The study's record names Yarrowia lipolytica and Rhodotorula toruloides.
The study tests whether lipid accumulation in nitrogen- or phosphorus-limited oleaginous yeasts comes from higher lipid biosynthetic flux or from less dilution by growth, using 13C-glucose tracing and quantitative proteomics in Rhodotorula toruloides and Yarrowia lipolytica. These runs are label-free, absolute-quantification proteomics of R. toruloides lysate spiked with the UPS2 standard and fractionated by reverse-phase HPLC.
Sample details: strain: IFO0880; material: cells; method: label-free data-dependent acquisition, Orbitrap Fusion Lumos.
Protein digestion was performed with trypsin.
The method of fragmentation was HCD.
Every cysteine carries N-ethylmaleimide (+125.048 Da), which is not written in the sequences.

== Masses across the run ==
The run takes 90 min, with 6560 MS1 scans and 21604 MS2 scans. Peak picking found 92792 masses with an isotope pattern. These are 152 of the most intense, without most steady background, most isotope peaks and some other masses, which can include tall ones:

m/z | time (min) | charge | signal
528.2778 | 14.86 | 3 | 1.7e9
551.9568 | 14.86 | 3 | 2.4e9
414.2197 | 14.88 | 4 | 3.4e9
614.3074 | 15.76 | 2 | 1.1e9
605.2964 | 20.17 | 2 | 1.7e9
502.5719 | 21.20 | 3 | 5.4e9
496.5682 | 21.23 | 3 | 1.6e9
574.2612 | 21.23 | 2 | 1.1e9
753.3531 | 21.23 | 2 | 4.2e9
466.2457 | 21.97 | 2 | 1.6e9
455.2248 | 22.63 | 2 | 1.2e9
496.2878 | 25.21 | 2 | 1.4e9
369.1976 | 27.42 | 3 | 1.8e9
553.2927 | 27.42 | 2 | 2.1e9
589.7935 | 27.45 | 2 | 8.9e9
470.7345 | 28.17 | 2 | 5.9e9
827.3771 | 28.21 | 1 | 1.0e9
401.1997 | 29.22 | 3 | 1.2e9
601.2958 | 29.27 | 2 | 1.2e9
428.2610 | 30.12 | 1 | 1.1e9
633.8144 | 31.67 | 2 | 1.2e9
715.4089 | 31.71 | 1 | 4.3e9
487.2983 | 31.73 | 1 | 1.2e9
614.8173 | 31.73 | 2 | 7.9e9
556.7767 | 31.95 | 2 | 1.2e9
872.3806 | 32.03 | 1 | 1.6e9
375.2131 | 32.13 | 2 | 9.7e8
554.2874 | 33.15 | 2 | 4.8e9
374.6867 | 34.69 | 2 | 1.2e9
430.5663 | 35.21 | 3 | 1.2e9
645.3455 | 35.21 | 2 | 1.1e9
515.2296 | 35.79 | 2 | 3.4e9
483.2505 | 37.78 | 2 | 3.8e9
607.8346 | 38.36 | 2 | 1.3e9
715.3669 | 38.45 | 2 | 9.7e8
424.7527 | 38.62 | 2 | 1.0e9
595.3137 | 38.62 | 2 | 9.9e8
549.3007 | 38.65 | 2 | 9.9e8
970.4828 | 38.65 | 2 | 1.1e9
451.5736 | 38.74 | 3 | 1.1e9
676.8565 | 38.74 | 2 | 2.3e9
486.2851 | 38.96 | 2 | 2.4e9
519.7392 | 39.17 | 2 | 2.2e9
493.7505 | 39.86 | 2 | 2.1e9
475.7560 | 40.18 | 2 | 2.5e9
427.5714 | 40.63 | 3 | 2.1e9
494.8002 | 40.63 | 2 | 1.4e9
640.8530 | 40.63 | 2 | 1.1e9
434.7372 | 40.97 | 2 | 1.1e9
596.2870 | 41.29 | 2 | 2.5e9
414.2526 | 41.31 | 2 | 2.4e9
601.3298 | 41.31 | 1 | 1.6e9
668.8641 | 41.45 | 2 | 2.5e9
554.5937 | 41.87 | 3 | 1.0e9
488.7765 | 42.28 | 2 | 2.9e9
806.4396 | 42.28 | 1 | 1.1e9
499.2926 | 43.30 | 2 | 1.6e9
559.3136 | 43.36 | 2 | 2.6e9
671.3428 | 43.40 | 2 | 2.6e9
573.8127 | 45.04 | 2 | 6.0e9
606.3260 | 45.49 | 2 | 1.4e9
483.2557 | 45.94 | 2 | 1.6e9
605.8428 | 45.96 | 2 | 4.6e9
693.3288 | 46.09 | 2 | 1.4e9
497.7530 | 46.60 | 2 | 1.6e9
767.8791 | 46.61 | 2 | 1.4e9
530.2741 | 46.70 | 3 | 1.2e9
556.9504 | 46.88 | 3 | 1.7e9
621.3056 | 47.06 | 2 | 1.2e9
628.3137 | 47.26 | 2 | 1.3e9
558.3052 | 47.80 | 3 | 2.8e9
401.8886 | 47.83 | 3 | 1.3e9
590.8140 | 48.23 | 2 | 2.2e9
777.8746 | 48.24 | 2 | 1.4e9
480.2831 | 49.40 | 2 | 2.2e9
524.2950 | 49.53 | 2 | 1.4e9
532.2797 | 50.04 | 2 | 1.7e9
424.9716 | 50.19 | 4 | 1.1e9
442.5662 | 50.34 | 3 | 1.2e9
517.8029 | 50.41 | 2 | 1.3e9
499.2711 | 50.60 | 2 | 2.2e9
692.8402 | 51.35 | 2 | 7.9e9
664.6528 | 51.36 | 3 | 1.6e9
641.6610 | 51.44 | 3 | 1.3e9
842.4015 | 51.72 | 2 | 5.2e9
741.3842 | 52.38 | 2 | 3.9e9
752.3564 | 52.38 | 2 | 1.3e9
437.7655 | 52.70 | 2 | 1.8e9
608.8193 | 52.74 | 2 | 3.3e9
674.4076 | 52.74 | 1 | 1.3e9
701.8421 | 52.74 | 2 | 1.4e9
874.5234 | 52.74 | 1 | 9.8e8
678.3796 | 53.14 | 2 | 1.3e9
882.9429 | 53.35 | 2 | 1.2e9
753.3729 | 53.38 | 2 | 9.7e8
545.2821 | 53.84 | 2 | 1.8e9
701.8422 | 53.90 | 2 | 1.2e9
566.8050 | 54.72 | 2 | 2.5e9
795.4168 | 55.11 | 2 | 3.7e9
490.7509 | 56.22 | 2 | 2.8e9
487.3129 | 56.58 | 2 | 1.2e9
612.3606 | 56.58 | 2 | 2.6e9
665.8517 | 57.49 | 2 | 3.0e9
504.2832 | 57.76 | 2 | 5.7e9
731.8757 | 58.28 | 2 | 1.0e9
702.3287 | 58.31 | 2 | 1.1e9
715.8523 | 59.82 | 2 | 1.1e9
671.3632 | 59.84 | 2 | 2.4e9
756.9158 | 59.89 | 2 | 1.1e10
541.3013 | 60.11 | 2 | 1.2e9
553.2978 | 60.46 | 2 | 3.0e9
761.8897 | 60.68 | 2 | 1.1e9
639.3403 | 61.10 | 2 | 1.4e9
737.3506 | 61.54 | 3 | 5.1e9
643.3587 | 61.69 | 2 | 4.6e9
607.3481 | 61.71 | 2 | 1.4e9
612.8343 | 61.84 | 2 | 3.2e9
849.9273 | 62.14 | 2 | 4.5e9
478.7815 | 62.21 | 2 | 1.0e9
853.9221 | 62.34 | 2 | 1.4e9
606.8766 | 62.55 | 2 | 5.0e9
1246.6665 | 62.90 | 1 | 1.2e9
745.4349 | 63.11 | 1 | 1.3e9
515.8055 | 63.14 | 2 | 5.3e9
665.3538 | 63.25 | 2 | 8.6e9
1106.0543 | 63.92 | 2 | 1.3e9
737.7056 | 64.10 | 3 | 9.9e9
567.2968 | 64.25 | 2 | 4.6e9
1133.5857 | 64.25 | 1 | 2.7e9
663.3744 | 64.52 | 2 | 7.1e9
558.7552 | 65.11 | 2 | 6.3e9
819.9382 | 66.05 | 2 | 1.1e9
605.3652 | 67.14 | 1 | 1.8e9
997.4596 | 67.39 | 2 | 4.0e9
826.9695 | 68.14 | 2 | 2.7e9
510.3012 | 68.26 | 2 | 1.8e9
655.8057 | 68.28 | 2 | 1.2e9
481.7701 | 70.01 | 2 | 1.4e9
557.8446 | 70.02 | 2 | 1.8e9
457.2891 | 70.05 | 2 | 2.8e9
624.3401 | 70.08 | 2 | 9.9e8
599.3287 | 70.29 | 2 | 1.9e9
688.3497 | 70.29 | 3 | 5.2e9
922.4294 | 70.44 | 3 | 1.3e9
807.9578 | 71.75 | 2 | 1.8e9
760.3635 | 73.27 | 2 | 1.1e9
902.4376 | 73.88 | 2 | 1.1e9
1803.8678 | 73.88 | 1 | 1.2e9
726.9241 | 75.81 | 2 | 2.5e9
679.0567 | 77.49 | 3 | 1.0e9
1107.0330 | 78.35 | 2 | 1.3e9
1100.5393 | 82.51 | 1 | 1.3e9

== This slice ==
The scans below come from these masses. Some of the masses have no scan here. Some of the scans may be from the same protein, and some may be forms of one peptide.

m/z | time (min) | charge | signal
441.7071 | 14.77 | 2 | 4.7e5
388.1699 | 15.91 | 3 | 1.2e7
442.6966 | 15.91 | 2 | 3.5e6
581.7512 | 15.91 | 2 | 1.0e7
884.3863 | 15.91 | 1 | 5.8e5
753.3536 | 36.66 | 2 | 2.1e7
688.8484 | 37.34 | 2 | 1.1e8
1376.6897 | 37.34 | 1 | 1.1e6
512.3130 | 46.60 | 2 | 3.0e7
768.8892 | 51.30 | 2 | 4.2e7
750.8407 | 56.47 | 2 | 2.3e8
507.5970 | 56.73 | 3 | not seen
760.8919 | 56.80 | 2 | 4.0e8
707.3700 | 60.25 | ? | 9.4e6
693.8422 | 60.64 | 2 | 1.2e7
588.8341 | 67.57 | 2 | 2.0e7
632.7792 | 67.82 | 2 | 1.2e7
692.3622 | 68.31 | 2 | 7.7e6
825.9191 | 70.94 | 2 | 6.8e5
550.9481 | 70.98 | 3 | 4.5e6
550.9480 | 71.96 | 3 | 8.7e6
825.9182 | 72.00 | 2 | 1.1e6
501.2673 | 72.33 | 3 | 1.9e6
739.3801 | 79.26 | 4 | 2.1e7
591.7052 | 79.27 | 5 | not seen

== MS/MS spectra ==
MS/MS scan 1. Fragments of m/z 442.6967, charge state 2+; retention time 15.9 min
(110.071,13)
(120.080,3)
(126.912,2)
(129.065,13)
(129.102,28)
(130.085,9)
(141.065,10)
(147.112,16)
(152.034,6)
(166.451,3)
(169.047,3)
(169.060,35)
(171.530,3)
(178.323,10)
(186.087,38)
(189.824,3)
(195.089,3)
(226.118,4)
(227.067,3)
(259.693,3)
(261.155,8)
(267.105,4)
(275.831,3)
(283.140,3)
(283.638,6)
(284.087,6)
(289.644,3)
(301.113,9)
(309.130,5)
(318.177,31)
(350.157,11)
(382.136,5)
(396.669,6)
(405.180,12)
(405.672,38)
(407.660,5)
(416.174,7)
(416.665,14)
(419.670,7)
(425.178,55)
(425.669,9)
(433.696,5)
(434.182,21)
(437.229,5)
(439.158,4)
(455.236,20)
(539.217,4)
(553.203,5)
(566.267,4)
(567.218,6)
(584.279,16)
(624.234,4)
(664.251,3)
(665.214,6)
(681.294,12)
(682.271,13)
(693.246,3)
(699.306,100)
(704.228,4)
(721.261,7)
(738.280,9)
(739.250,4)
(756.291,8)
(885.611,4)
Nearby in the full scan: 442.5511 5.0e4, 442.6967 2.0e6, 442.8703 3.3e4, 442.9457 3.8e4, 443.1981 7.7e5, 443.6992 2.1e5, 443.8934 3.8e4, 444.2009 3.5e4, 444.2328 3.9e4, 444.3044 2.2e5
Assigned peaks: y6 at 699.306 | b2 at 186.087 | y7-NH3(2+) at 405.672 | b2-NH3 at 169.060 | y3 at 318.177 | y1-H2O at 129.102 | precursor-NH3(2+) at 434.182 | y4 at 455.236 | y5 at 584.279 | y1 at 147.112 | y6-NH3 at 682.271 | imm(H) at 110.071 | y6-H2O at 681.294 | y7-H2O(2+) at 405.180 | y6(2+) at 350.157 | y1-NH3 at 130.085 | b7 at 738.280 | b3 at 301.113 | y2 at 261.155 | b7-NH3 at 721.261 | b3-NH3 at 284.087 | y5-H2O(2+) at 283.638 | b5 at 567.218 | internal DEH at 382.136 | internal HGN at 309.130 | precursor-H2O(2+) at 433.696 | internal DEHG at 439.158 | y5-H2O at 566.267 | b6 at 624.234 | a5 at 539.217 | internal HG at 195.089
Possible peptides:
1) GQDEHGNK (99%)

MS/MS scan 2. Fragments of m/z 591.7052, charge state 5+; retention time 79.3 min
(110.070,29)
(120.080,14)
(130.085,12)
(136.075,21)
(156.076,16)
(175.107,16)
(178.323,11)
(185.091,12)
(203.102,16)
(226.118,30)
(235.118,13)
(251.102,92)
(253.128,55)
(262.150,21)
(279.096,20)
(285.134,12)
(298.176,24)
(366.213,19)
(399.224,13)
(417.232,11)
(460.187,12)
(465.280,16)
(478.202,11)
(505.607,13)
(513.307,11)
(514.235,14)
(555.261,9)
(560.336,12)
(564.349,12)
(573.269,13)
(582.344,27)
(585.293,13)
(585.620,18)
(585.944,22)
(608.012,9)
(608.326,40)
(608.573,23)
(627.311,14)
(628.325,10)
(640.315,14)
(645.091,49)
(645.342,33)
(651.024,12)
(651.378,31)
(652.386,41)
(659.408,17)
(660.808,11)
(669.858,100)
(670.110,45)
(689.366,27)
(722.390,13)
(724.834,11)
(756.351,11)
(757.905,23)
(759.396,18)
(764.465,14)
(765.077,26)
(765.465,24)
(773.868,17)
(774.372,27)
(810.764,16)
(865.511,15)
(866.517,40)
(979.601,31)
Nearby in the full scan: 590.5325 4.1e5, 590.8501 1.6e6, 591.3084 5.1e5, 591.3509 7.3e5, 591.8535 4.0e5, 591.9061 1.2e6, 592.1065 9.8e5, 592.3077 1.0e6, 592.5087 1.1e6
Assigned peaks: a2 at 251.102 | imm(H) at 110.070 | y19(3+) at 689.366 | y21(3+) at 765.077 | internal PVT at 298.176 | imm(Y) at 136.075 | b2 at 279.096 | y6 at 659.408 | y22(3+) at 810.764 | imm(F) at 120.080 | y20(3+) at 722.390 | y18(3+) at 651.024 | y1-NH3 at 130.085 | y17(3+) at 608.012
Possible peptides:
1) DYVFHQVDETGRPVTDLSHVLTALNK (60%)
2) DYVFHQVDETGRPVTDLSHVITALNK (30%)
Mass alone cannot separate the I and L versions.

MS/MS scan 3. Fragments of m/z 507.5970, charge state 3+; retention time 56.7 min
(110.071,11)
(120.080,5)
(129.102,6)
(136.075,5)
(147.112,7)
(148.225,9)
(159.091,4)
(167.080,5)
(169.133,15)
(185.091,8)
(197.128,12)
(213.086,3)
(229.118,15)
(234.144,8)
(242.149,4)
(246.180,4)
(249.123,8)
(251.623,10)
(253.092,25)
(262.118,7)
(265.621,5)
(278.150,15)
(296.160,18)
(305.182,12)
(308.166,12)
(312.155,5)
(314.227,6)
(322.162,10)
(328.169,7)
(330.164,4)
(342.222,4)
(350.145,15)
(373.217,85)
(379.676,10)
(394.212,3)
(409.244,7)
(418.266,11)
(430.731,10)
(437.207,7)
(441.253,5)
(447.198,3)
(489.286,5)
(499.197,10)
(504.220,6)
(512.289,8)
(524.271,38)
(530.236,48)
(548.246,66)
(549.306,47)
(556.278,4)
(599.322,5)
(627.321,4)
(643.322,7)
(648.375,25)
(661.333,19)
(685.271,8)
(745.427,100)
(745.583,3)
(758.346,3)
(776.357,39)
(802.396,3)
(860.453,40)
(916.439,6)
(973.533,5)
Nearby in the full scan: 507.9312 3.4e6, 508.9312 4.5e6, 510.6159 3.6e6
Assigned peaks: y7 at 745.427 | y7(2+) at 373.217 | b5 at 548.246 | b5-H2O at 530.236 | y5 at 549.306 | y8 at 860.453 | b7 at 776.357 | internal PPTID at 524.271 | y6 at 648.375 | b2 at 253.092 | b6 at 661.333 | internal PPT at 296.160 | internal ID at 229.118 | internal PPT-H2O at 278.150 | b3 at 350.145 | internal PV-CO at 169.133 | y3 at 305.182 | internal PV at 197.128 | y4 at 418.266 | imm(H) at 110.071 | y8(2+) at 430.731 | b6-H2O(2+) at 322.162 | b7-H2O(2+) at 379.676 | y2 at 234.144 | internal DP-CO at 185.091 | internal PVMLA at 512.289 | b8(2+) at 437.207 | internal PVM at 328.169 | y1 at 147.112 | internal PPTI at 409.244 | b6-H2O at 643.322 | y1-H2O at 129.102 | internal DPV at 312.155 | y9 at 973.533 | b5-H2O(2+) at 265.621 | internal PVMLAS at 599.322 | internal PVML at 441.253 | internal TID at 330.164 | internal DP at 213.086 | b4 at 447.198 | b7-H2O at 758.346
Possible peptides:
1) HDPPTIDPVMLASK (99%)

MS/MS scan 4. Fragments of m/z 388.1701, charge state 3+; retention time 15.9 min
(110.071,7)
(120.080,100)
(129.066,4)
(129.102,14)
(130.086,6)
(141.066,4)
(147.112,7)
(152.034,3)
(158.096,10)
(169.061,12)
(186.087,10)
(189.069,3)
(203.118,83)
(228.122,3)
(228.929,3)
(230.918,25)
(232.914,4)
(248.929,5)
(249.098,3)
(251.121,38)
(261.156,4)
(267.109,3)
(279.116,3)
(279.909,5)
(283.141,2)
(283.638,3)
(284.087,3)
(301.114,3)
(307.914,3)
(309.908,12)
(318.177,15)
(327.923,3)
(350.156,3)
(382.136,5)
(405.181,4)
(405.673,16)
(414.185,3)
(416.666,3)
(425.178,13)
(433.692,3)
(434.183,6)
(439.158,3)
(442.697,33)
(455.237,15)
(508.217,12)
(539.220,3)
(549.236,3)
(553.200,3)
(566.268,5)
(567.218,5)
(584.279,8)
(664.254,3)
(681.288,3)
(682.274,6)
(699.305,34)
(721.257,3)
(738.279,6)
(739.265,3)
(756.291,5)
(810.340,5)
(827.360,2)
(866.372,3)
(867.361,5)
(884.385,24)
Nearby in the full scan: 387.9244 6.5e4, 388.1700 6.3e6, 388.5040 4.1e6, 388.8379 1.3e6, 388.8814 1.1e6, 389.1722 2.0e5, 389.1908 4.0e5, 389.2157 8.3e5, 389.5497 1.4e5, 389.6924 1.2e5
Against scan 1, the neutral mass is about 278.11 Da heavier. The two peak together, so the shorter may have broken off the longer in the ion source. Recurring here: that scan's y1, y2, y3, y4, y5, y6 and y6(2+).
Assigned peaks: imm(F) at 120.080 | a2 at 251.121 | y6 at 699.305 | y8(2+) at 442.697 | y8 at 884.385 | y7-NH3(2+) at 405.673 | y4 at 455.237 | y3 at 318.177 | y1-H2O at 129.102 | y9(2+) at 508.217 | internal GQ at 186.087 | y5 at 584.279 | imm(H) at 110.071 | y1 at 147.112 | y6-NH3 at 682.274 | y1-NH3 at 130.086 | y8-NH3(2+) at 434.183 | y8-NH3 at 867.361 | y5-H2O at 566.268 | internal DEH at 382.136 | y7-NH3 at 810.340 | y7-H2O(2+) at 405.181 | y2 at 261.156 | internal EH-H2O at 249.098 | y6-H2O at 681.288 | y8-H2O(2+) at 433.692 | internal DEHG at 439.158 | y4(2+) at 228.122 | y6(2+) at 350.156 | y7(2+) at 414.185 | internal GQD at 301.114 | y5-H2O(2+) at 283.638 | internal MG at 189.069 | internal EH at 267.109 | b2 at 279.116 | y8-H2O at 866.372 | y7 at 827.360
Possible peptides:
1) FMGQDEHGNK (99%)

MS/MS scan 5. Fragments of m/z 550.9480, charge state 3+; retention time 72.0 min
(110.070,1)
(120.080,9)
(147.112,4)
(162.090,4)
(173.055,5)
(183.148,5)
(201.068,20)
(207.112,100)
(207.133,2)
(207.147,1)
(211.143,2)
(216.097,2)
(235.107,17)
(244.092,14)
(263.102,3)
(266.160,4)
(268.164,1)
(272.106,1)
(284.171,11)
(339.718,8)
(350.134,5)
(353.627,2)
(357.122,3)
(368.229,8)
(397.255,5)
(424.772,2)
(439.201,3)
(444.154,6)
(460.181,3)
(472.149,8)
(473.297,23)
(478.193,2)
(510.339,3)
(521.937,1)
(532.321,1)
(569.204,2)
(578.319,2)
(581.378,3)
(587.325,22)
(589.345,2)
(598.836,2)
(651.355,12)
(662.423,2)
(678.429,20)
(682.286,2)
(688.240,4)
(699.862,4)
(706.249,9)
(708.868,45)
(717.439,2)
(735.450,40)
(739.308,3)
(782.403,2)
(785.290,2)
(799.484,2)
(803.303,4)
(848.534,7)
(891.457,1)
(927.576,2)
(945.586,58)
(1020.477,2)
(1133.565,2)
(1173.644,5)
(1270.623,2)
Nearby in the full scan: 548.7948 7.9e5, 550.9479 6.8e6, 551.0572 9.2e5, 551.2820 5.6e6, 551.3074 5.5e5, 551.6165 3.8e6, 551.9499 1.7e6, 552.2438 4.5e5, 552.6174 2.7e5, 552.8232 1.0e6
Assigned peaks: a2 at 207.112 | y9 at 945.586 | y13(2+) at 708.868 | y7 at 735.450 | y9(2+) at 473.297 | y10(2+) at 587.325 | y6 at 678.429 | b2 at 235.107 | internal DGA at 244.092 | y12(2+) at 651.355 | y2 at 284.171 | imm(F) at 120.080 | b6 at 706.249 | y6(2+) at 339.718 | internal DGAC at 472.149 | y7(2+) at 368.229 | y8 at 848.534 | b3 at 350.134 | internal PL-CO at 183.148 | internal DG at 173.055 | y3 at 397.255 | y10 at 1173.644 | b6-H2O at 688.240 | b7 at 803.303 | y1 at 147.112 | y13-H2O(2+) at 699.862 | y2-H2O at 266.160 | internal GAC at 357.122 | y4 at 510.339 | y5 at 581.378 | b5-H2O at 460.181 | internal FD at 263.102 | internal CPL at 439.201 | b5 at 478.193 | b7-H2O at 785.290 | internal PL at 211.143 | y14(2+) at 782.403 | y8(2+) at 424.772 | internal PLG at 268.164 | imm(H) at 110.070 | internal PALIH at 532.321 | y14(3+) at 521.937
Possible peptides:
1) SFDGACPLGPALIHK (99%)

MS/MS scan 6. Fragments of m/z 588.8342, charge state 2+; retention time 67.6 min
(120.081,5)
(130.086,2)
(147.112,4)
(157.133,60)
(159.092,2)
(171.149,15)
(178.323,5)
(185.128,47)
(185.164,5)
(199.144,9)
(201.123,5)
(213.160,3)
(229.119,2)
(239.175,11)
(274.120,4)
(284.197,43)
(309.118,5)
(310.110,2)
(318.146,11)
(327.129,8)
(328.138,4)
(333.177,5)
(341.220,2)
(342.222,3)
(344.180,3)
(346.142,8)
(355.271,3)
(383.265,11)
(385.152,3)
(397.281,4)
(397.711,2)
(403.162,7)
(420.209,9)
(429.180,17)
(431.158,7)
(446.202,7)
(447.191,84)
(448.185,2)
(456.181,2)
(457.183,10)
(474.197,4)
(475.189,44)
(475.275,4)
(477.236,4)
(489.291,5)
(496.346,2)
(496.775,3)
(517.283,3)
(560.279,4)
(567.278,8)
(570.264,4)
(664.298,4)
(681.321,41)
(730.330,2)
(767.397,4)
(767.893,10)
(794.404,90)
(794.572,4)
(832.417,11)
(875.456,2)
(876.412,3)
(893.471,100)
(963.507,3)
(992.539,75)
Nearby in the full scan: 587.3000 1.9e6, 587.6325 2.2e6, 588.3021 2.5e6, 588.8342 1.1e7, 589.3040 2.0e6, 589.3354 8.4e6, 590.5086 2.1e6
Assigned peaks: y8 at 893.471 | y7 at 794.404 | y9 at 992.539 | a2 at 157.133 | b2 at 185.128 | b3 at 284.197 | y6 at 681.321 | internal VV-CO at 171.149 | b4 at 383.265 | internal VV at 199.144 | y4 at 420.209 | y5 at 567.278 | internal LV-CO at 185.164 | y3 at 333.177 | imm(F) at 120.081 | y6-NH3 at 664.298 | y1 at 147.112 | a4 at 355.271 | y9(2+) at 496.775 | internal LV at 213.160 | b5 at 496.346 | y8-H2O at 875.456 | y1-NH3 at 130.086
Possible peptides:
1) ALVVLNFSGEK (99%)

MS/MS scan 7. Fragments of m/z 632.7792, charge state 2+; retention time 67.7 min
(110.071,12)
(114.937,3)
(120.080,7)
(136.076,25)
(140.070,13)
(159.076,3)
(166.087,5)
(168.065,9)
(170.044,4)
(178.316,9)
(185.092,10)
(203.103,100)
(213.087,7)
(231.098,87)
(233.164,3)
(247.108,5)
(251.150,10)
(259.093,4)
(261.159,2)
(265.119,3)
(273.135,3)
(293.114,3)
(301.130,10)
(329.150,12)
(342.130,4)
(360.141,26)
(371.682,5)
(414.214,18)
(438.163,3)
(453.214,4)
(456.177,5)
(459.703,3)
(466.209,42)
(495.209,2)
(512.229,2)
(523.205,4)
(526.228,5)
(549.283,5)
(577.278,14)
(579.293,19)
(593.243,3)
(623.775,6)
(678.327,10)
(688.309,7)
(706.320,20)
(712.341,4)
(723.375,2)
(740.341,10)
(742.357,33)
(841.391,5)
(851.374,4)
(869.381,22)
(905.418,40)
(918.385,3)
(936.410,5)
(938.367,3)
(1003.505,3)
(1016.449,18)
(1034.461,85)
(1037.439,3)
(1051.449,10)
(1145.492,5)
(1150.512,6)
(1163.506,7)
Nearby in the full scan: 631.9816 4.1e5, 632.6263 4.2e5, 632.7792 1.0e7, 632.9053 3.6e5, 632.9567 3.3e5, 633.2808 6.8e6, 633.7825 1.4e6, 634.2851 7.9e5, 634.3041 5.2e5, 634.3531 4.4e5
Assigned peaks: a2 at 203.103 | b2 at 231.098 | y7 at 1034.461 | y3 at 466.209 | y6 at 905.418 | y5 at 742.357 | b3 at 360.141 | imm(Y) at 136.076 | y4 at 579.293 | internal YLH at 414.214 | y7-H2O at 1016.449 | internal YYLH at 577.278 | imm(H) at 110.071 | y2 at 329.150 | internal LH at 251.150 | internal HY at 301.130 | y8 at 1163.506 | imm(F) at 120.080 | b2-H2O at 213.087 | precursor-H2O(2+) at 623.775 | y5(2+) at 371.682 | y8-H2O at 1145.492 | y1 at 166.087 | b7 at 936.410 | internal EYY at 456.177 | internal EE at 259.093 | b4 at 523.205 | b3-H2O at 342.130 | y6(2+) at 453.214 | internal HY-CO at 273.135 | internal EY at 293.114 | internal EY-CO at 265.119 | b7-H2O(2+) at 459.703 | internal EYY-H2O at 438.163 | a4 at 495.209
Possible peptides:
1) TEEYYLHYF (99%)

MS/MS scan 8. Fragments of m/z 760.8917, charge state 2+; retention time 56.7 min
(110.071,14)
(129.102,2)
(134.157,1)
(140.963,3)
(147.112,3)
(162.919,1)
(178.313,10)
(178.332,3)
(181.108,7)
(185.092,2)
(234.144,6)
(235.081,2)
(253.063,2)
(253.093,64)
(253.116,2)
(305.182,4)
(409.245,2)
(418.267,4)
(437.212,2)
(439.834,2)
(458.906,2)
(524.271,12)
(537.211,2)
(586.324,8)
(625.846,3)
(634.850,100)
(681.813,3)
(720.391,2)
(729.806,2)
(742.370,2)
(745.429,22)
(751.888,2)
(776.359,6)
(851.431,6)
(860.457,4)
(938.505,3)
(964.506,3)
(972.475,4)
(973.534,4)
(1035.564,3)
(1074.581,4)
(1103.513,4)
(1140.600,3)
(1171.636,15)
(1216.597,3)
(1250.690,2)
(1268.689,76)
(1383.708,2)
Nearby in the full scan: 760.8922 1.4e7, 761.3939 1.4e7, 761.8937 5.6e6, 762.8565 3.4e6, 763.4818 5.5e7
Same neutral mass as scan 3, at another charge and at about the same time. Recurring here: scan 3's b8(2+), y1, y2, y3, y4, y7, y8 and y9.
Assigned peaks: y12(2+) at 634.850 | y12 at 1268.689 | b2 at 253.093 | y7 at 745.429 | y11 at 1171.636 | imm(H) at 110.071 | internal PPTID at 524.271 | y11(2+) at 586.324 | y2 at 234.144 | b7 at 776.359 | y3 at 305.182 | y10 at 1074.581 | y8 at 860.457 | y4 at 418.267 | b10 at 1103.513 | y9 at 973.534 | b9 at 972.475 | y12-H2O(2+) at 625.846 | y1 at 147.112 | b11 at 1216.597 | y12-H2O at 1250.690 | b2-H2O at 235.081 | y13 at 1383.708 | y1-H2O at 129.102 | precursor-H2O(2+) at 751.888 | b8(2+) at 437.212 | internal PPTI at 409.245
Possible peptides:
1) HDPPTIDPVMLASK (99%)

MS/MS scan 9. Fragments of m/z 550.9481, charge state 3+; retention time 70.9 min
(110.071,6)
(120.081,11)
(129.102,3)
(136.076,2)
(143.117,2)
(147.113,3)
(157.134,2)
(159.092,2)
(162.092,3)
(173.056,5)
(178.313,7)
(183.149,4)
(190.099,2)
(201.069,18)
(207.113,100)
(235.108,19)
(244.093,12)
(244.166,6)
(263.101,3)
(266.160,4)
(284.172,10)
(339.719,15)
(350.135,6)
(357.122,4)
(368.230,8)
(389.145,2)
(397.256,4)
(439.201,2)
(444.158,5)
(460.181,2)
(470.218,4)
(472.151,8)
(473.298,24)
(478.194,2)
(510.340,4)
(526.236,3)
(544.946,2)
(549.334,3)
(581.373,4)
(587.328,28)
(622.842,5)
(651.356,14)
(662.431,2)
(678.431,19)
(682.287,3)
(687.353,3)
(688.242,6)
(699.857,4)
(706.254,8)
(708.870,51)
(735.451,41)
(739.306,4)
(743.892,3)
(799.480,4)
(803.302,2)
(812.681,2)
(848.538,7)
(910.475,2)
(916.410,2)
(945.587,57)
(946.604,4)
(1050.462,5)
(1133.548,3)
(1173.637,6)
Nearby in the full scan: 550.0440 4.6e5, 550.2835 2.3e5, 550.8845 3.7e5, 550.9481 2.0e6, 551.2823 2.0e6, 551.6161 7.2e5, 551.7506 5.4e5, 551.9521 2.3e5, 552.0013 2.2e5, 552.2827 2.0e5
The same precursor as scan 5. The peaks in common include that scan's y7(2+), y8, y9, y9(2+), y10, y10(2+), y12(2+) and y13(2+).
Assigned peaks: a2 at 207.113 | y9 at 945.587 | y13(2+) at 708.870 | y7 at 735.451 | y10(2+) at 587.328 | y9(2+) at 473.298 | y6 at 678.431 | b2 at 235.108 | y6(2+) at 339.719 | y12(2+) at 651.356 | internal DGA at 244.093 | imm(F) at 120.081 | y2 at 284.172 | b6 at 706.254 | internal DGAC at 472.151 | y7(2+) at 368.230 | y8 at 848.538 | b3 at 350.135 | imm(H) at 110.071 | b6-H2O at 688.242 | y10 at 1173.637 | internal DG at 173.056 | y11(2+) at 622.842 | internal GAC at 357.122 | y3 at 397.256 | y5 at 581.373 | y2-H2O at 266.160 | y4 at 510.340 | y1-H2O at 129.102 | internal FD at 263.101 | y1 at 147.113 | precursor-H2O(3+) at 544.946 | internal CPL at 439.201 | b7 at 803.302 | b4-H2O at 389.145 | b5-H2O at 460.181 | b5 at 478.194
Possible peptides:
1) SFDGACPLGPALIHK (99%)

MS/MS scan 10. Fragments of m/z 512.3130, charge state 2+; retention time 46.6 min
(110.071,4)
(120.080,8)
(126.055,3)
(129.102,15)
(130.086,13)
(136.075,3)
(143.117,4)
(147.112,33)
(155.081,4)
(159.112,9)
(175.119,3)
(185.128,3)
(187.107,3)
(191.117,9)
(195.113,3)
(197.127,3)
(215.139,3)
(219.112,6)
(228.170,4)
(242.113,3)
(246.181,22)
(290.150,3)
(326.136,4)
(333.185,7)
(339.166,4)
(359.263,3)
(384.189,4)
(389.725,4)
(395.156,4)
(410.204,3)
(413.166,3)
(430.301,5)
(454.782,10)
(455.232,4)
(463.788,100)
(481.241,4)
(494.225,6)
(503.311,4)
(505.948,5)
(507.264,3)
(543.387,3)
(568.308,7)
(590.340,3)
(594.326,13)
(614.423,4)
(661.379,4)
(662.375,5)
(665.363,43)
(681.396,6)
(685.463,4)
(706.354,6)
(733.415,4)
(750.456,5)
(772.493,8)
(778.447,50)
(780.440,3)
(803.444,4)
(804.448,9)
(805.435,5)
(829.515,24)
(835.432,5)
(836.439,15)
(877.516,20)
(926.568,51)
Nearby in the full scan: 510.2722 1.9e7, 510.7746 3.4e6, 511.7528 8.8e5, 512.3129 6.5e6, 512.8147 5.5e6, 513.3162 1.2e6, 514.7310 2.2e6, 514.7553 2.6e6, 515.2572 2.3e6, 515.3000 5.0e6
Assigned peaks: y10(2+) at 463.788 | y10 at 926.568 | b9 at 778.447 | b8 at 665.363 | y1 at 147.112 | y9 at 829.515 | y2 at 246.181 | b10 at 877.516 | y1-H2O at 129.102 | y1-NH3 at 130.086 | b7 at 594.326 | y10-H2O(2+) at 454.782 | y8 at 772.493 | a9 at 750.456 | y4 at 430.301 | y6 at 614.423 | internal PG at 155.081 | b6 at 481.241 | precursor-H2O(2+) at 503.311 | y7 at 685.463 | y2-H2O at 228.170 | b4 at 339.166 | internal PGSAA at 384.189 | b5 at 410.204 | y3 at 359.263 | b2 at 195.113 | internal PGS at 242.113 | internal AI at 185.128 | y5 at 543.387
Possible peptides:
1) PPGSAAIAIVK (99%)

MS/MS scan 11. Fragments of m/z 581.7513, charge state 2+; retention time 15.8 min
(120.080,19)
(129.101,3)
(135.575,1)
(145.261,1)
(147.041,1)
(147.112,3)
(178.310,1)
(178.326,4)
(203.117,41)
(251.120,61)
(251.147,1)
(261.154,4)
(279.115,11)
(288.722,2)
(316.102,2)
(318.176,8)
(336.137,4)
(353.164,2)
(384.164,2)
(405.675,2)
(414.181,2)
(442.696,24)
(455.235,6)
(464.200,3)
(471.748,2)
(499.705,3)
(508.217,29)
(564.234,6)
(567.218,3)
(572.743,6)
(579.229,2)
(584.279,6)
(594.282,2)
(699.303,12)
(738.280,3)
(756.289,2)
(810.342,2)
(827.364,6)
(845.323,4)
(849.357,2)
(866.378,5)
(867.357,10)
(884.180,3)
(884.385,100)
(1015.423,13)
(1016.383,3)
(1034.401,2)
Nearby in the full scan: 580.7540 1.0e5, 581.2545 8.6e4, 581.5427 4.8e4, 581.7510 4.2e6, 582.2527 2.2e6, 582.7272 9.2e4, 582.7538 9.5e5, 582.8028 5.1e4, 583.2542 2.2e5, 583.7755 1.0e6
Same neutral mass as scan 4, in a different charge state and at about the same time. Recurring here: scan 4's y4, y5, y6, y7, y7(2+), y8, y8(2+) and y9(2+).
Assigned peaks: y8 at 884.385 | a2 at 251.120 | y9(2+) at 508.217 | y8(2+) at 442.696 | imm(F) at 120.080 | y9 at 1015.423 | y6 at 699.303 | b2 at 279.115 | y8-NH3 at 867.357 | y3 at 318.176 | y5 at 584.279 | y4 at 455.235 | y7 at 827.364 | precursor-H2O(2+) at 572.743 | y8-H2O at 866.378 | b7 at 845.323 | b3 at 336.137 | y2 at 261.154 | y9-NH3(2+) at 499.705 | b9 at 1016.383 | y1-H2O at 129.101 | b4 at 464.200 | y1 at 147.112 | b5 at 579.229 | y7-NH3 at 810.342 | y7(2+) at 414.181 | y7-NH3(2+) at 405.675
Possible peptides:
1) FMGQDEHGNK (99%)

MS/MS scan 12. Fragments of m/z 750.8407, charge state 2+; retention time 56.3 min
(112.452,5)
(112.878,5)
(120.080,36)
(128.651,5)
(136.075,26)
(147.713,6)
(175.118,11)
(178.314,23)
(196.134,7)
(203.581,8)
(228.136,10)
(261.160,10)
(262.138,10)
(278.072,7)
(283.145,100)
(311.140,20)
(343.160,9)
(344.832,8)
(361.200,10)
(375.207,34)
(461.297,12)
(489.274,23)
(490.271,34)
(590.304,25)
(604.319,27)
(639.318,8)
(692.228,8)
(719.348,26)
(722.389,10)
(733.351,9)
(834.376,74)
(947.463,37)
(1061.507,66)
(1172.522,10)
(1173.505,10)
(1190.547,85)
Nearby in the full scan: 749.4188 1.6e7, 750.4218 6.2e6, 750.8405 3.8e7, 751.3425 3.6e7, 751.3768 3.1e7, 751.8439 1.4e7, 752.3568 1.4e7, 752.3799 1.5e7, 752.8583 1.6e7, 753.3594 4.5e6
Assigned peaks: a2 at 283.145 | y9 at 1190.547 | y6 at 834.376 | y8 at 1061.507 | y7 at 947.463 | imm(F) at 120.080 | imm(Y) at 136.075 | y5 at 719.348 | y4 at 590.304 | b2 at 311.140 | y1 at 175.118 | y2 at 361.200 | internal NL at 228.136 | internal NLD at 343.160
Possible peptides:
1) FYENLDETQWR (99%)

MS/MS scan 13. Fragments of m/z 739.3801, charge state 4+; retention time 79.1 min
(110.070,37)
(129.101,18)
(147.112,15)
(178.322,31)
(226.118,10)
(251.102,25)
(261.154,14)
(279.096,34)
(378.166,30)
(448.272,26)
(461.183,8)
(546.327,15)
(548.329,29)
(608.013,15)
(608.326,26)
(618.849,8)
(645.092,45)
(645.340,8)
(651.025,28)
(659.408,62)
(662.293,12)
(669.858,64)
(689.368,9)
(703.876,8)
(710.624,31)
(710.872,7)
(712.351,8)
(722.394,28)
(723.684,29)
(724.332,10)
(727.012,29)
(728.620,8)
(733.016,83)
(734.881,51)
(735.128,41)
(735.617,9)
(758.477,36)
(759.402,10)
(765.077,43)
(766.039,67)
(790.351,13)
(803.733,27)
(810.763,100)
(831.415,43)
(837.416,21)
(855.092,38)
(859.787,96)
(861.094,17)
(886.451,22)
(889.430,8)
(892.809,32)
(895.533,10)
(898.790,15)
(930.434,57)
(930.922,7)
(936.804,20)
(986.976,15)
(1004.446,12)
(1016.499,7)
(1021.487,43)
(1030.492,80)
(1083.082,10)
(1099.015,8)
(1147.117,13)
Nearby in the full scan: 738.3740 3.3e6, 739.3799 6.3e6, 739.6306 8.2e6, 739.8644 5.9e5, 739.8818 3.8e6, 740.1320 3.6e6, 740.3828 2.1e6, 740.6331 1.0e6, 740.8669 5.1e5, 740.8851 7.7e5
Assigned peaks: y22(3+) at 810.763 | y23(3+) at 859.787 | b19(3+) at 733.016 | b18(2+) at 1030.492 | b20(3+) at 766.039 | y24(4+) at 669.858 | y6 at 659.408 | b16(2+) at 930.434 | precursor-H2O(4+) at 734.881 | y23(4+) at 645.092 | b18-H2O(2+) at 1021.487 | y21(3+) at 765.077 | precursor-NH3(4+) at 735.128 | imm(H) at 110.070 | y7 at 758.477 | b2 at 279.096 | y24(3+) at 892.809 | y25(4+) at 710.624 | b3 at 378.166 | y10(2+) at 548.329 | y20(3+) at 722.394 | y18(3+) at 651.025 | b21(3+) at 803.733 | y8(2+) at 448.272 | a2 at 251.102 | b22(3+) at 837.416 | b25(3+) at 936.804 | y1-H2O at 129.101 | b23(3+) at 861.094 | b24(3+) at 898.790 | b17(2+) at 986.976 | y5 at 546.327 | y17(3+) at 608.013 | y1 at 147.112 | y2 at 261.154 | y21(2+) at 1147.117 | b6 at 790.351 | b8 at 1004.446 | b5 at 662.293 | y20(2+) at 1083.082 | b12(2+) at 724.332 | y8 at 895.533 | y19(3+) at 689.368 | b19(2+) at 1099.015 | b7 at 889.430 | y23(4+) isotope at 645.340 | y25(4+) isotope at 710.872
Possible peptides:
1) DYVFHQVDETGRPVTDLSHVLTALNK (65%)
2) DYVFHQVDETGRPVTDLSHVITALNK (35%)
Mass alone cannot separate the I and L versions.

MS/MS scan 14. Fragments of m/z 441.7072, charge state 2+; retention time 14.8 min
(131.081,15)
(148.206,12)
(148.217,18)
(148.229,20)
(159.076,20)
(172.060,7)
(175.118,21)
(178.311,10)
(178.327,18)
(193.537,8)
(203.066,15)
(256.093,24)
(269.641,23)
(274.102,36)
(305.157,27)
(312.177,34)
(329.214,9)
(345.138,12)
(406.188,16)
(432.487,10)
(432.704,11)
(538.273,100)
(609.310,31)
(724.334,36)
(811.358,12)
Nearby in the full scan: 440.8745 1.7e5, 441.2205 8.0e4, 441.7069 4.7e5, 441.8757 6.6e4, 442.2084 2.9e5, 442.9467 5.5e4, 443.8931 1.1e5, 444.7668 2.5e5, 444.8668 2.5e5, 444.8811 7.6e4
Assigned peaks: y4 at 538.273 | y6 at 724.334 | b3 at 274.102 | y2 at 312.177 | y5 at 609.310 | y5(2+) at 305.157 | b3-H2O at 256.093 | y4(2+) at 269.641 | y1 at 175.118 | b2 at 159.076 | y7(2+) at 406.188 | internal SD at 203.066 | a2 at 131.081 | b4 at 345.138 | y7 at 811.358 | precursor-H2O(2+) at 432.704
Possible peptides:
1) ASDAPEHR (99%)

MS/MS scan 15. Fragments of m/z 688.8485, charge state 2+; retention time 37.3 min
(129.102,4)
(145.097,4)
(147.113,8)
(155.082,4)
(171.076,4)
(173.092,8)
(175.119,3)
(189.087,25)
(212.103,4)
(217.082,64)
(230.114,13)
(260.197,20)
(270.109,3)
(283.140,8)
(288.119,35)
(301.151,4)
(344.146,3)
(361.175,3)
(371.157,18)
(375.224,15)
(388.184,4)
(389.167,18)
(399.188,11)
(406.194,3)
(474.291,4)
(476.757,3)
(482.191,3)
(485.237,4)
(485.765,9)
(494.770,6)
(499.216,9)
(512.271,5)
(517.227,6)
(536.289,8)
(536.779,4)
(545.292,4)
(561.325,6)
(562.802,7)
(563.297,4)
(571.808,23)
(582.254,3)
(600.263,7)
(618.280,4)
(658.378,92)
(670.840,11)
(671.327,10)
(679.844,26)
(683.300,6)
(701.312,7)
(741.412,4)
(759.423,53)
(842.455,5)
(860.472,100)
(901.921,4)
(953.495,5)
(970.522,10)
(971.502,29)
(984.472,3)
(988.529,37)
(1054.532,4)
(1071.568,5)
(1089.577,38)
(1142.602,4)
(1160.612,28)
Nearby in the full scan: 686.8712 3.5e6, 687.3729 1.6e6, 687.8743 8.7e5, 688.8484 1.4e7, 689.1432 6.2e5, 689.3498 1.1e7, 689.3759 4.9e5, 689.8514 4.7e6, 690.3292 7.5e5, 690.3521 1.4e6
Assigned peaks: y8 at 860.472 | y6 at 658.378 | b2 at 217.082 | y7 at 759.423 | y10 at 1089.577 | y9 at 988.529 | b3 at 288.119 | y9-NH3 at 971.502 | y11 at 1160.612 | precursor-H2O(2+) at 679.844 | a2 at 189.087 | y11-H2O(2+) at 571.808 | y2 at 260.197 | b4 at 389.167 | b4-H2O at 371.157 | y3 at 375.224 | internal TQ at 230.114 | internal PSVD at 399.188 | y9-H2O at 970.522 | b5-H2O at 499.216 | y9-H2O(2+) at 485.765 | internal AT at 173.092 | y10-H2O(2+) at 536.289 | y1 at 147.113 | internal ATQ-H2O at 283.140 | b7-H2O at 701.312 | b6-H2O at 600.263 | y9(2+) at 494.770 | b5 at 517.227 | y5 at 561.325 | y10-H2O at 1071.568 | internal PSVDL at 512.271 | y8-H2O at 842.455 | y4 at 474.291 | y10-NH3(2+) at 536.779 | y10(2+) at 545.292 | internal AT-CO at 145.097 | internal TQ-H2O at 212.103 | internal ATQ at 301.151 | y1-H2O at 129.102 | y7-H2O at 741.412 | internal AT-H2O at 155.082 | y11-H2O at 1142.602 | b3-H2O at 270.109 | a4 at 361.175 | b10-H2O at 984.472
Possible peptides:
1) SEATQTTPSVDLK (99%)

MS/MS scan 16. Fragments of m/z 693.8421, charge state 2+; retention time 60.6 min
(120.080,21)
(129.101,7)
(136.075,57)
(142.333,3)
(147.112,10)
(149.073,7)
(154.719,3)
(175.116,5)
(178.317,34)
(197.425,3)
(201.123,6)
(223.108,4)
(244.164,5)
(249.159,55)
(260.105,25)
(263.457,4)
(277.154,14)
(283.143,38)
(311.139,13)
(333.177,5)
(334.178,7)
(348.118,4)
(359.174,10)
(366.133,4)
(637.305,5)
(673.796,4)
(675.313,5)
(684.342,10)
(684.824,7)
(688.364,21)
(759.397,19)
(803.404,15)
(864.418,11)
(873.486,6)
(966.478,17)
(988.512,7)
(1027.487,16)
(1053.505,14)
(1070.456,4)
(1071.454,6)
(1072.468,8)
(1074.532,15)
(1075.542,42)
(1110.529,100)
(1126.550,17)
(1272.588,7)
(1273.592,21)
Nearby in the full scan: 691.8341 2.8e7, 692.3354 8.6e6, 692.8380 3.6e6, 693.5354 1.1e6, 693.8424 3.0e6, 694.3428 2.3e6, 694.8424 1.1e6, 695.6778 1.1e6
Assigned peaks: y10 at 1110.529 | imm(Y) at 136.075 | a2 at 249.159 | y11 at 1273.592 | y8 at 966.478 | y7 at 803.404 | b2 at 277.154 | y9 at 1053.505 | y1 at 147.112 | y1-H2O at 129.101 | b3 at 334.178 | y3 at 333.177 | y11(2+) at 637.305
Possible peptides:
1) LYGSYDELLADK (98%)

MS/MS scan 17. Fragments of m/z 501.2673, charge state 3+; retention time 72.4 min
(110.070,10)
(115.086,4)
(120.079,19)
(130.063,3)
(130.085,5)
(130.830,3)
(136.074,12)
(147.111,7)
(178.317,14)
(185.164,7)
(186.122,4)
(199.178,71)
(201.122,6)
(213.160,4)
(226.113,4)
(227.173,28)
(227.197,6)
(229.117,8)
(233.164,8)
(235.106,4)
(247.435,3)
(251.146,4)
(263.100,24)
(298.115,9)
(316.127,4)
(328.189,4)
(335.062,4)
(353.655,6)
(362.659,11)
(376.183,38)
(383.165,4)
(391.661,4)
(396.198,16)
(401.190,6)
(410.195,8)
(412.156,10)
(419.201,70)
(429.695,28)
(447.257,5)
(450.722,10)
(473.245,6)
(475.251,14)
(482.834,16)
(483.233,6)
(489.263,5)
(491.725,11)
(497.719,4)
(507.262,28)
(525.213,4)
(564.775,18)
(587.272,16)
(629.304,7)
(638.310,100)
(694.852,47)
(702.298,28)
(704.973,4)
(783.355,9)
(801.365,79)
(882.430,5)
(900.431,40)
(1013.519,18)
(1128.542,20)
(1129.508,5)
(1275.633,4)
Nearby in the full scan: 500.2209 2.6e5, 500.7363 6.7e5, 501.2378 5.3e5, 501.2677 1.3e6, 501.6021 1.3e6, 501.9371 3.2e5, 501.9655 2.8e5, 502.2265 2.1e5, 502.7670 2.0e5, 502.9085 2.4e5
Assigned peaks: y11(2+) at 638.310 | y7 at 801.365 | a2 at 199.178 | y12(2+) at 694.852 | y8 at 900.431 | internal LFD at 376.183 | y6 at 702.298 | b2 at 227.173 | y9(2+) at 507.262 | internal FD at 263.100 | y10 at 1128.542 | imm(F) at 120.079 | y9 at 1013.519 | y10(2+) at 564.775 | y5 at 587.272 | internal FDLV at 475.251 | imm(H) at 110.070 | y8(2+) at 450.722 | y7-H2O at 783.355 | internal DL at 229.117 | internal LV-CO at 185.164 | y11-H2O(2+) at 629.304 | y1 at 147.111 | internal DL-CO at 201.122 | y7(2+) at 401.190 | b4 at 489.263 | y1-NH3 at 130.085 | y8-H2O at 882.430 | internal LV at 213.160 | internal FD-CO at 235.106
Possible peptides:
1) ILFDLVVN[Deamidated]HTSDK (99%)

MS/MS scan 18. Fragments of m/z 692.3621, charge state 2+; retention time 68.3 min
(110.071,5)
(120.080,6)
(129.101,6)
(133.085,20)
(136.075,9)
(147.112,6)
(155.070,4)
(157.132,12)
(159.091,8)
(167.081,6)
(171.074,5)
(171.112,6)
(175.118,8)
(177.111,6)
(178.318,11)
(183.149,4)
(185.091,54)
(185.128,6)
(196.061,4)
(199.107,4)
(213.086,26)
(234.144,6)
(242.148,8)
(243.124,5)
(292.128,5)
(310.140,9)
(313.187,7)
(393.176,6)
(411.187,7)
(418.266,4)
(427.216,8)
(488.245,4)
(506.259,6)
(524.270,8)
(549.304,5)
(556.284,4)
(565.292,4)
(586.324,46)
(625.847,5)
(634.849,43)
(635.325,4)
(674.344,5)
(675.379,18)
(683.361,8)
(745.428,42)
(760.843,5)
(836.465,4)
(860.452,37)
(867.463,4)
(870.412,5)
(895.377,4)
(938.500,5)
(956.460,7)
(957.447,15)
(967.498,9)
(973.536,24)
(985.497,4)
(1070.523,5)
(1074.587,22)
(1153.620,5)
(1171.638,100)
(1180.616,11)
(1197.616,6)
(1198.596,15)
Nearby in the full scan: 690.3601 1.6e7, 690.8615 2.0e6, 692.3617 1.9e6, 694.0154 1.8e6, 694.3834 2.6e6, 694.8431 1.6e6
Against scan 8, the neutral mass is about 137.06 Da lighter. Shared peaks include that scan's y4, y7, y8, y9, y10, y11, y11(2+) and y12(2+).
Assigned peaks: y11 at 1171.638 | a2 at 185.091 | y11(2+) at 586.324 | y12(2+) at 634.849 | y7 at 745.428 | y8 at 860.452 | b2 at 213.086 | y9 at 973.536 | y10 at 1074.587 | internal LA-CO at 157.132 | b3 at 310.140 | b5 at 524.270 | precursor-H2O(2+) at 683.361 | internal PTID at 427.216 | b4 at 411.187 | y2 at 234.144 | y1-H2O at 129.101 | b5-H2O at 506.259 | internal LA at 185.128 | b4-H2O at 393.176 | internal PT-CO at 171.112 | y1 at 147.112 | y5 at 549.304 | y12-H2O(2+) at 625.847 | y11-H2O at 1153.620 | b3-H2O at 292.128 | y4 at 418.266 | internal PT at 199.107
Possible peptides:
1) DPPTIDPVMLASK (99%)

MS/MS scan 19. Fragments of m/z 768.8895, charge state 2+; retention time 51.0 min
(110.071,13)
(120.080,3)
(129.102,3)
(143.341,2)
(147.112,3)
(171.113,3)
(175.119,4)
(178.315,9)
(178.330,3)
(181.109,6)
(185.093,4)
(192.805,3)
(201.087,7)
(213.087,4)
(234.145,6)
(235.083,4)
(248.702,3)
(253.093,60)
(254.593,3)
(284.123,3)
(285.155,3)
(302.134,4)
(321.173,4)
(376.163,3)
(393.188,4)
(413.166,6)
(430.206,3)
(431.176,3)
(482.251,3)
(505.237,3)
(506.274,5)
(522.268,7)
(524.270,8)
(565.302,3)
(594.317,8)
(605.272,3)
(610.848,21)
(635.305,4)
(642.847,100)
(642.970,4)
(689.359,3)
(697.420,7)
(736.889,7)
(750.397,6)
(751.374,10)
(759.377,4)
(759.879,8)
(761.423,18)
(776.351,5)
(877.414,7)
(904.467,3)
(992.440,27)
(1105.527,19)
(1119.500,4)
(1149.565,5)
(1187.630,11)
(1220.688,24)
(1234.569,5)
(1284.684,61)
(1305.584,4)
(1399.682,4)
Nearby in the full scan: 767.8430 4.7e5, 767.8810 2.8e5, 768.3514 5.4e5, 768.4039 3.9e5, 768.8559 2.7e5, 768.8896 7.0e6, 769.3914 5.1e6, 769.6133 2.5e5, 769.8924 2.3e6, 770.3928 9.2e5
Compared with scan 3, this peptide measures about 16.00 Da heavier. Recurring here: scan 3's b2, b7, y1 and y2. Shifted by that mass: scan 3's y5 to 565.302, y7 to 761.423.
Assigned peaks: y12(2+) at 642.847 | y12 at 1284.684 | b2 at 253.093 | y12-CH4SO at 1220.688 | y12-CH4SO(2+) at 610.848 | y7 at 761.423 | imm(H) at 110.071 | y11 at 1187.630 | internal PPTID at 524.270 | y11(2+) at 594.317 | precursor-H2O(2+) at 759.879 | precursor-CH4SO(2+) at 736.889 | y7-CH4SO at 697.420 | y2 at 234.145 | b7 at 776.351 | b10 at 1119.500 | internal DP-CO at 185.093 | internal DP at 213.087 | b2-H2O at 235.083 | y1 at 147.112 | y5 at 565.302 | y1-H2O at 129.102
Possible peptides:
1) HDPPTIDPVM[Oxidation]LASK (99%)

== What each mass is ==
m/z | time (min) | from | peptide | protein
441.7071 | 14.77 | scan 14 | ASDAPEHR | Glycoside hydrolase superfamily (A0A2T0AJ65)
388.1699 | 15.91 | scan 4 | FMGQDEHGNK | NADH dehydrogenase [ubiquinone] 1 alpha subcomplex subunit (A0A0K3CK36)
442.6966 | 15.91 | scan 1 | GQDEHGNK | NADH dehydrogenase [ubiquinone] 1 alpha subcomplex subunit (A0A0K3CK36)
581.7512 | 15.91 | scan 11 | FMGQDEHGNK | NADH dehydrogenase [ubiquinone] 1 alpha subcomplex subunit (A0A0K3CK36)
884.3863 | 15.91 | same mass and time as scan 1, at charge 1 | GQDEHGNK | NADH dehydrogenase [ubiquinone] 1 alpha subcomplex subunit (A0A0K3CK36)
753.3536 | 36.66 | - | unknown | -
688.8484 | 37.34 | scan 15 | SEATQTTPSVDLK | PAN3
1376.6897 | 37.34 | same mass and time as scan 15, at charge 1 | SEATQTTPSVDLK | PAN3
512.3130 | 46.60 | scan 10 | PPGSAAIAIVK | PAN3
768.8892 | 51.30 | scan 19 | HDPPTIDPVM[Oxidation]LASK | NADH dehydrogenase [ubiquinone] 1 alpha subcomplex subunit (A0A0K3CK36)
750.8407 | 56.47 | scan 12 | FYENLDETQWR | NADH dehydrogenase [ubiquinone] 1 alpha subcomplex subunit (A0A0K3CK36)
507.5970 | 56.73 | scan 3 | HDPPTIDPVMLASK | NADH dehydrogenase [ubiquinone] 1 alpha subcomplex subunit (A0A0K3CK36)
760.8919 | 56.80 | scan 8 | HDPPTIDPVMLASK | NADH dehydrogenase [ubiquinone] 1 alpha subcomplex subunit (A0A0K3CK36)
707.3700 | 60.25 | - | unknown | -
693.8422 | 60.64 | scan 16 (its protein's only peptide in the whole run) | LYGSYDELLADK | D-xylose 1-dehydrogenase (NADP(+), D-xylono-1,5-lactone-forming) (A0A0K3CKJ4) (rests on one peptide)
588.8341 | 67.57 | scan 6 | ALVVLNFSGEK | Glycoside hydrolase superfamily (A0A2T0AJ65)
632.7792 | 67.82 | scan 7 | TEEYYLHYF | Glycoside hydrolase superfamily (A0A2T0AJ65)
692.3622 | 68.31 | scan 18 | DPPTIDPVMLASK | NADH dehydrogenase [ubiquinone] 1 alpha subcomplex subunit (A0A0K3CK36)
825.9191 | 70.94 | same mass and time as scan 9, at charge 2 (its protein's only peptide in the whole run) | SFDGACPLGPALIHK | Putative mitochondrion protein (A0A0K3CDL0) (rests on one peptide)
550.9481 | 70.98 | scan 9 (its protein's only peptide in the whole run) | SFDGACPLGPALIHK | Putative mitochondrion protein (A0A0K3CDL0) (rests on one peptide)
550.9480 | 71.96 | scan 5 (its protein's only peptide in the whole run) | SFDGACPLGPALIHK | Putative mitochondrion protein (A0A0K3CDL0) (rests on one peptide)
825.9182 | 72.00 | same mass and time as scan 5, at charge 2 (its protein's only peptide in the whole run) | SFDGACPLGPALIHK | Putative mitochondrion protein (A0A0K3CDL0) (rests on one peptide)
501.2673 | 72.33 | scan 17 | ILFDLVVN[Deamidated]HTSDK | Glycoside hydrolase superfamily (A0A2T0AJ65)
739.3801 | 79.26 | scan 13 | DYVFHQVDETGRPVTDLSHVLTALNK (I or L uncertain) | PAN3
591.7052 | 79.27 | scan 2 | DYVFHQVDETGRPVTDLSHVLTALNK (I or L uncertain) | PAN3

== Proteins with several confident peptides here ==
- Scans 1, 3, 4, 8, 11, 12, 18 and 19: 5 peptides of NADH dehydrogenase [ubiquinone] 1 alpha subcomplex subunit (FGENESH: predicted gene_6.369, A0A0K3CK36). These scans cover residues 40-60 and 89-102 of its 141 residues.
- Scans 2, 10, 13 and 15: 3 peptides of PAN2-PAN3 deadenylation complex subunit PAN3 (PAN3, A0A061BGX9). These scans cover residues 2-12, 294-306 and 679-704 of its 746 residues.
- Scans 6, 7, 14 and 17: 4 peptides of Glycoside hydrolase superfamily (AAT19DRAFT_9135, A0A2T0AJ65). These scans cover residues 105-117, 169-177, 359-366 and 540-550 of its 589 residues.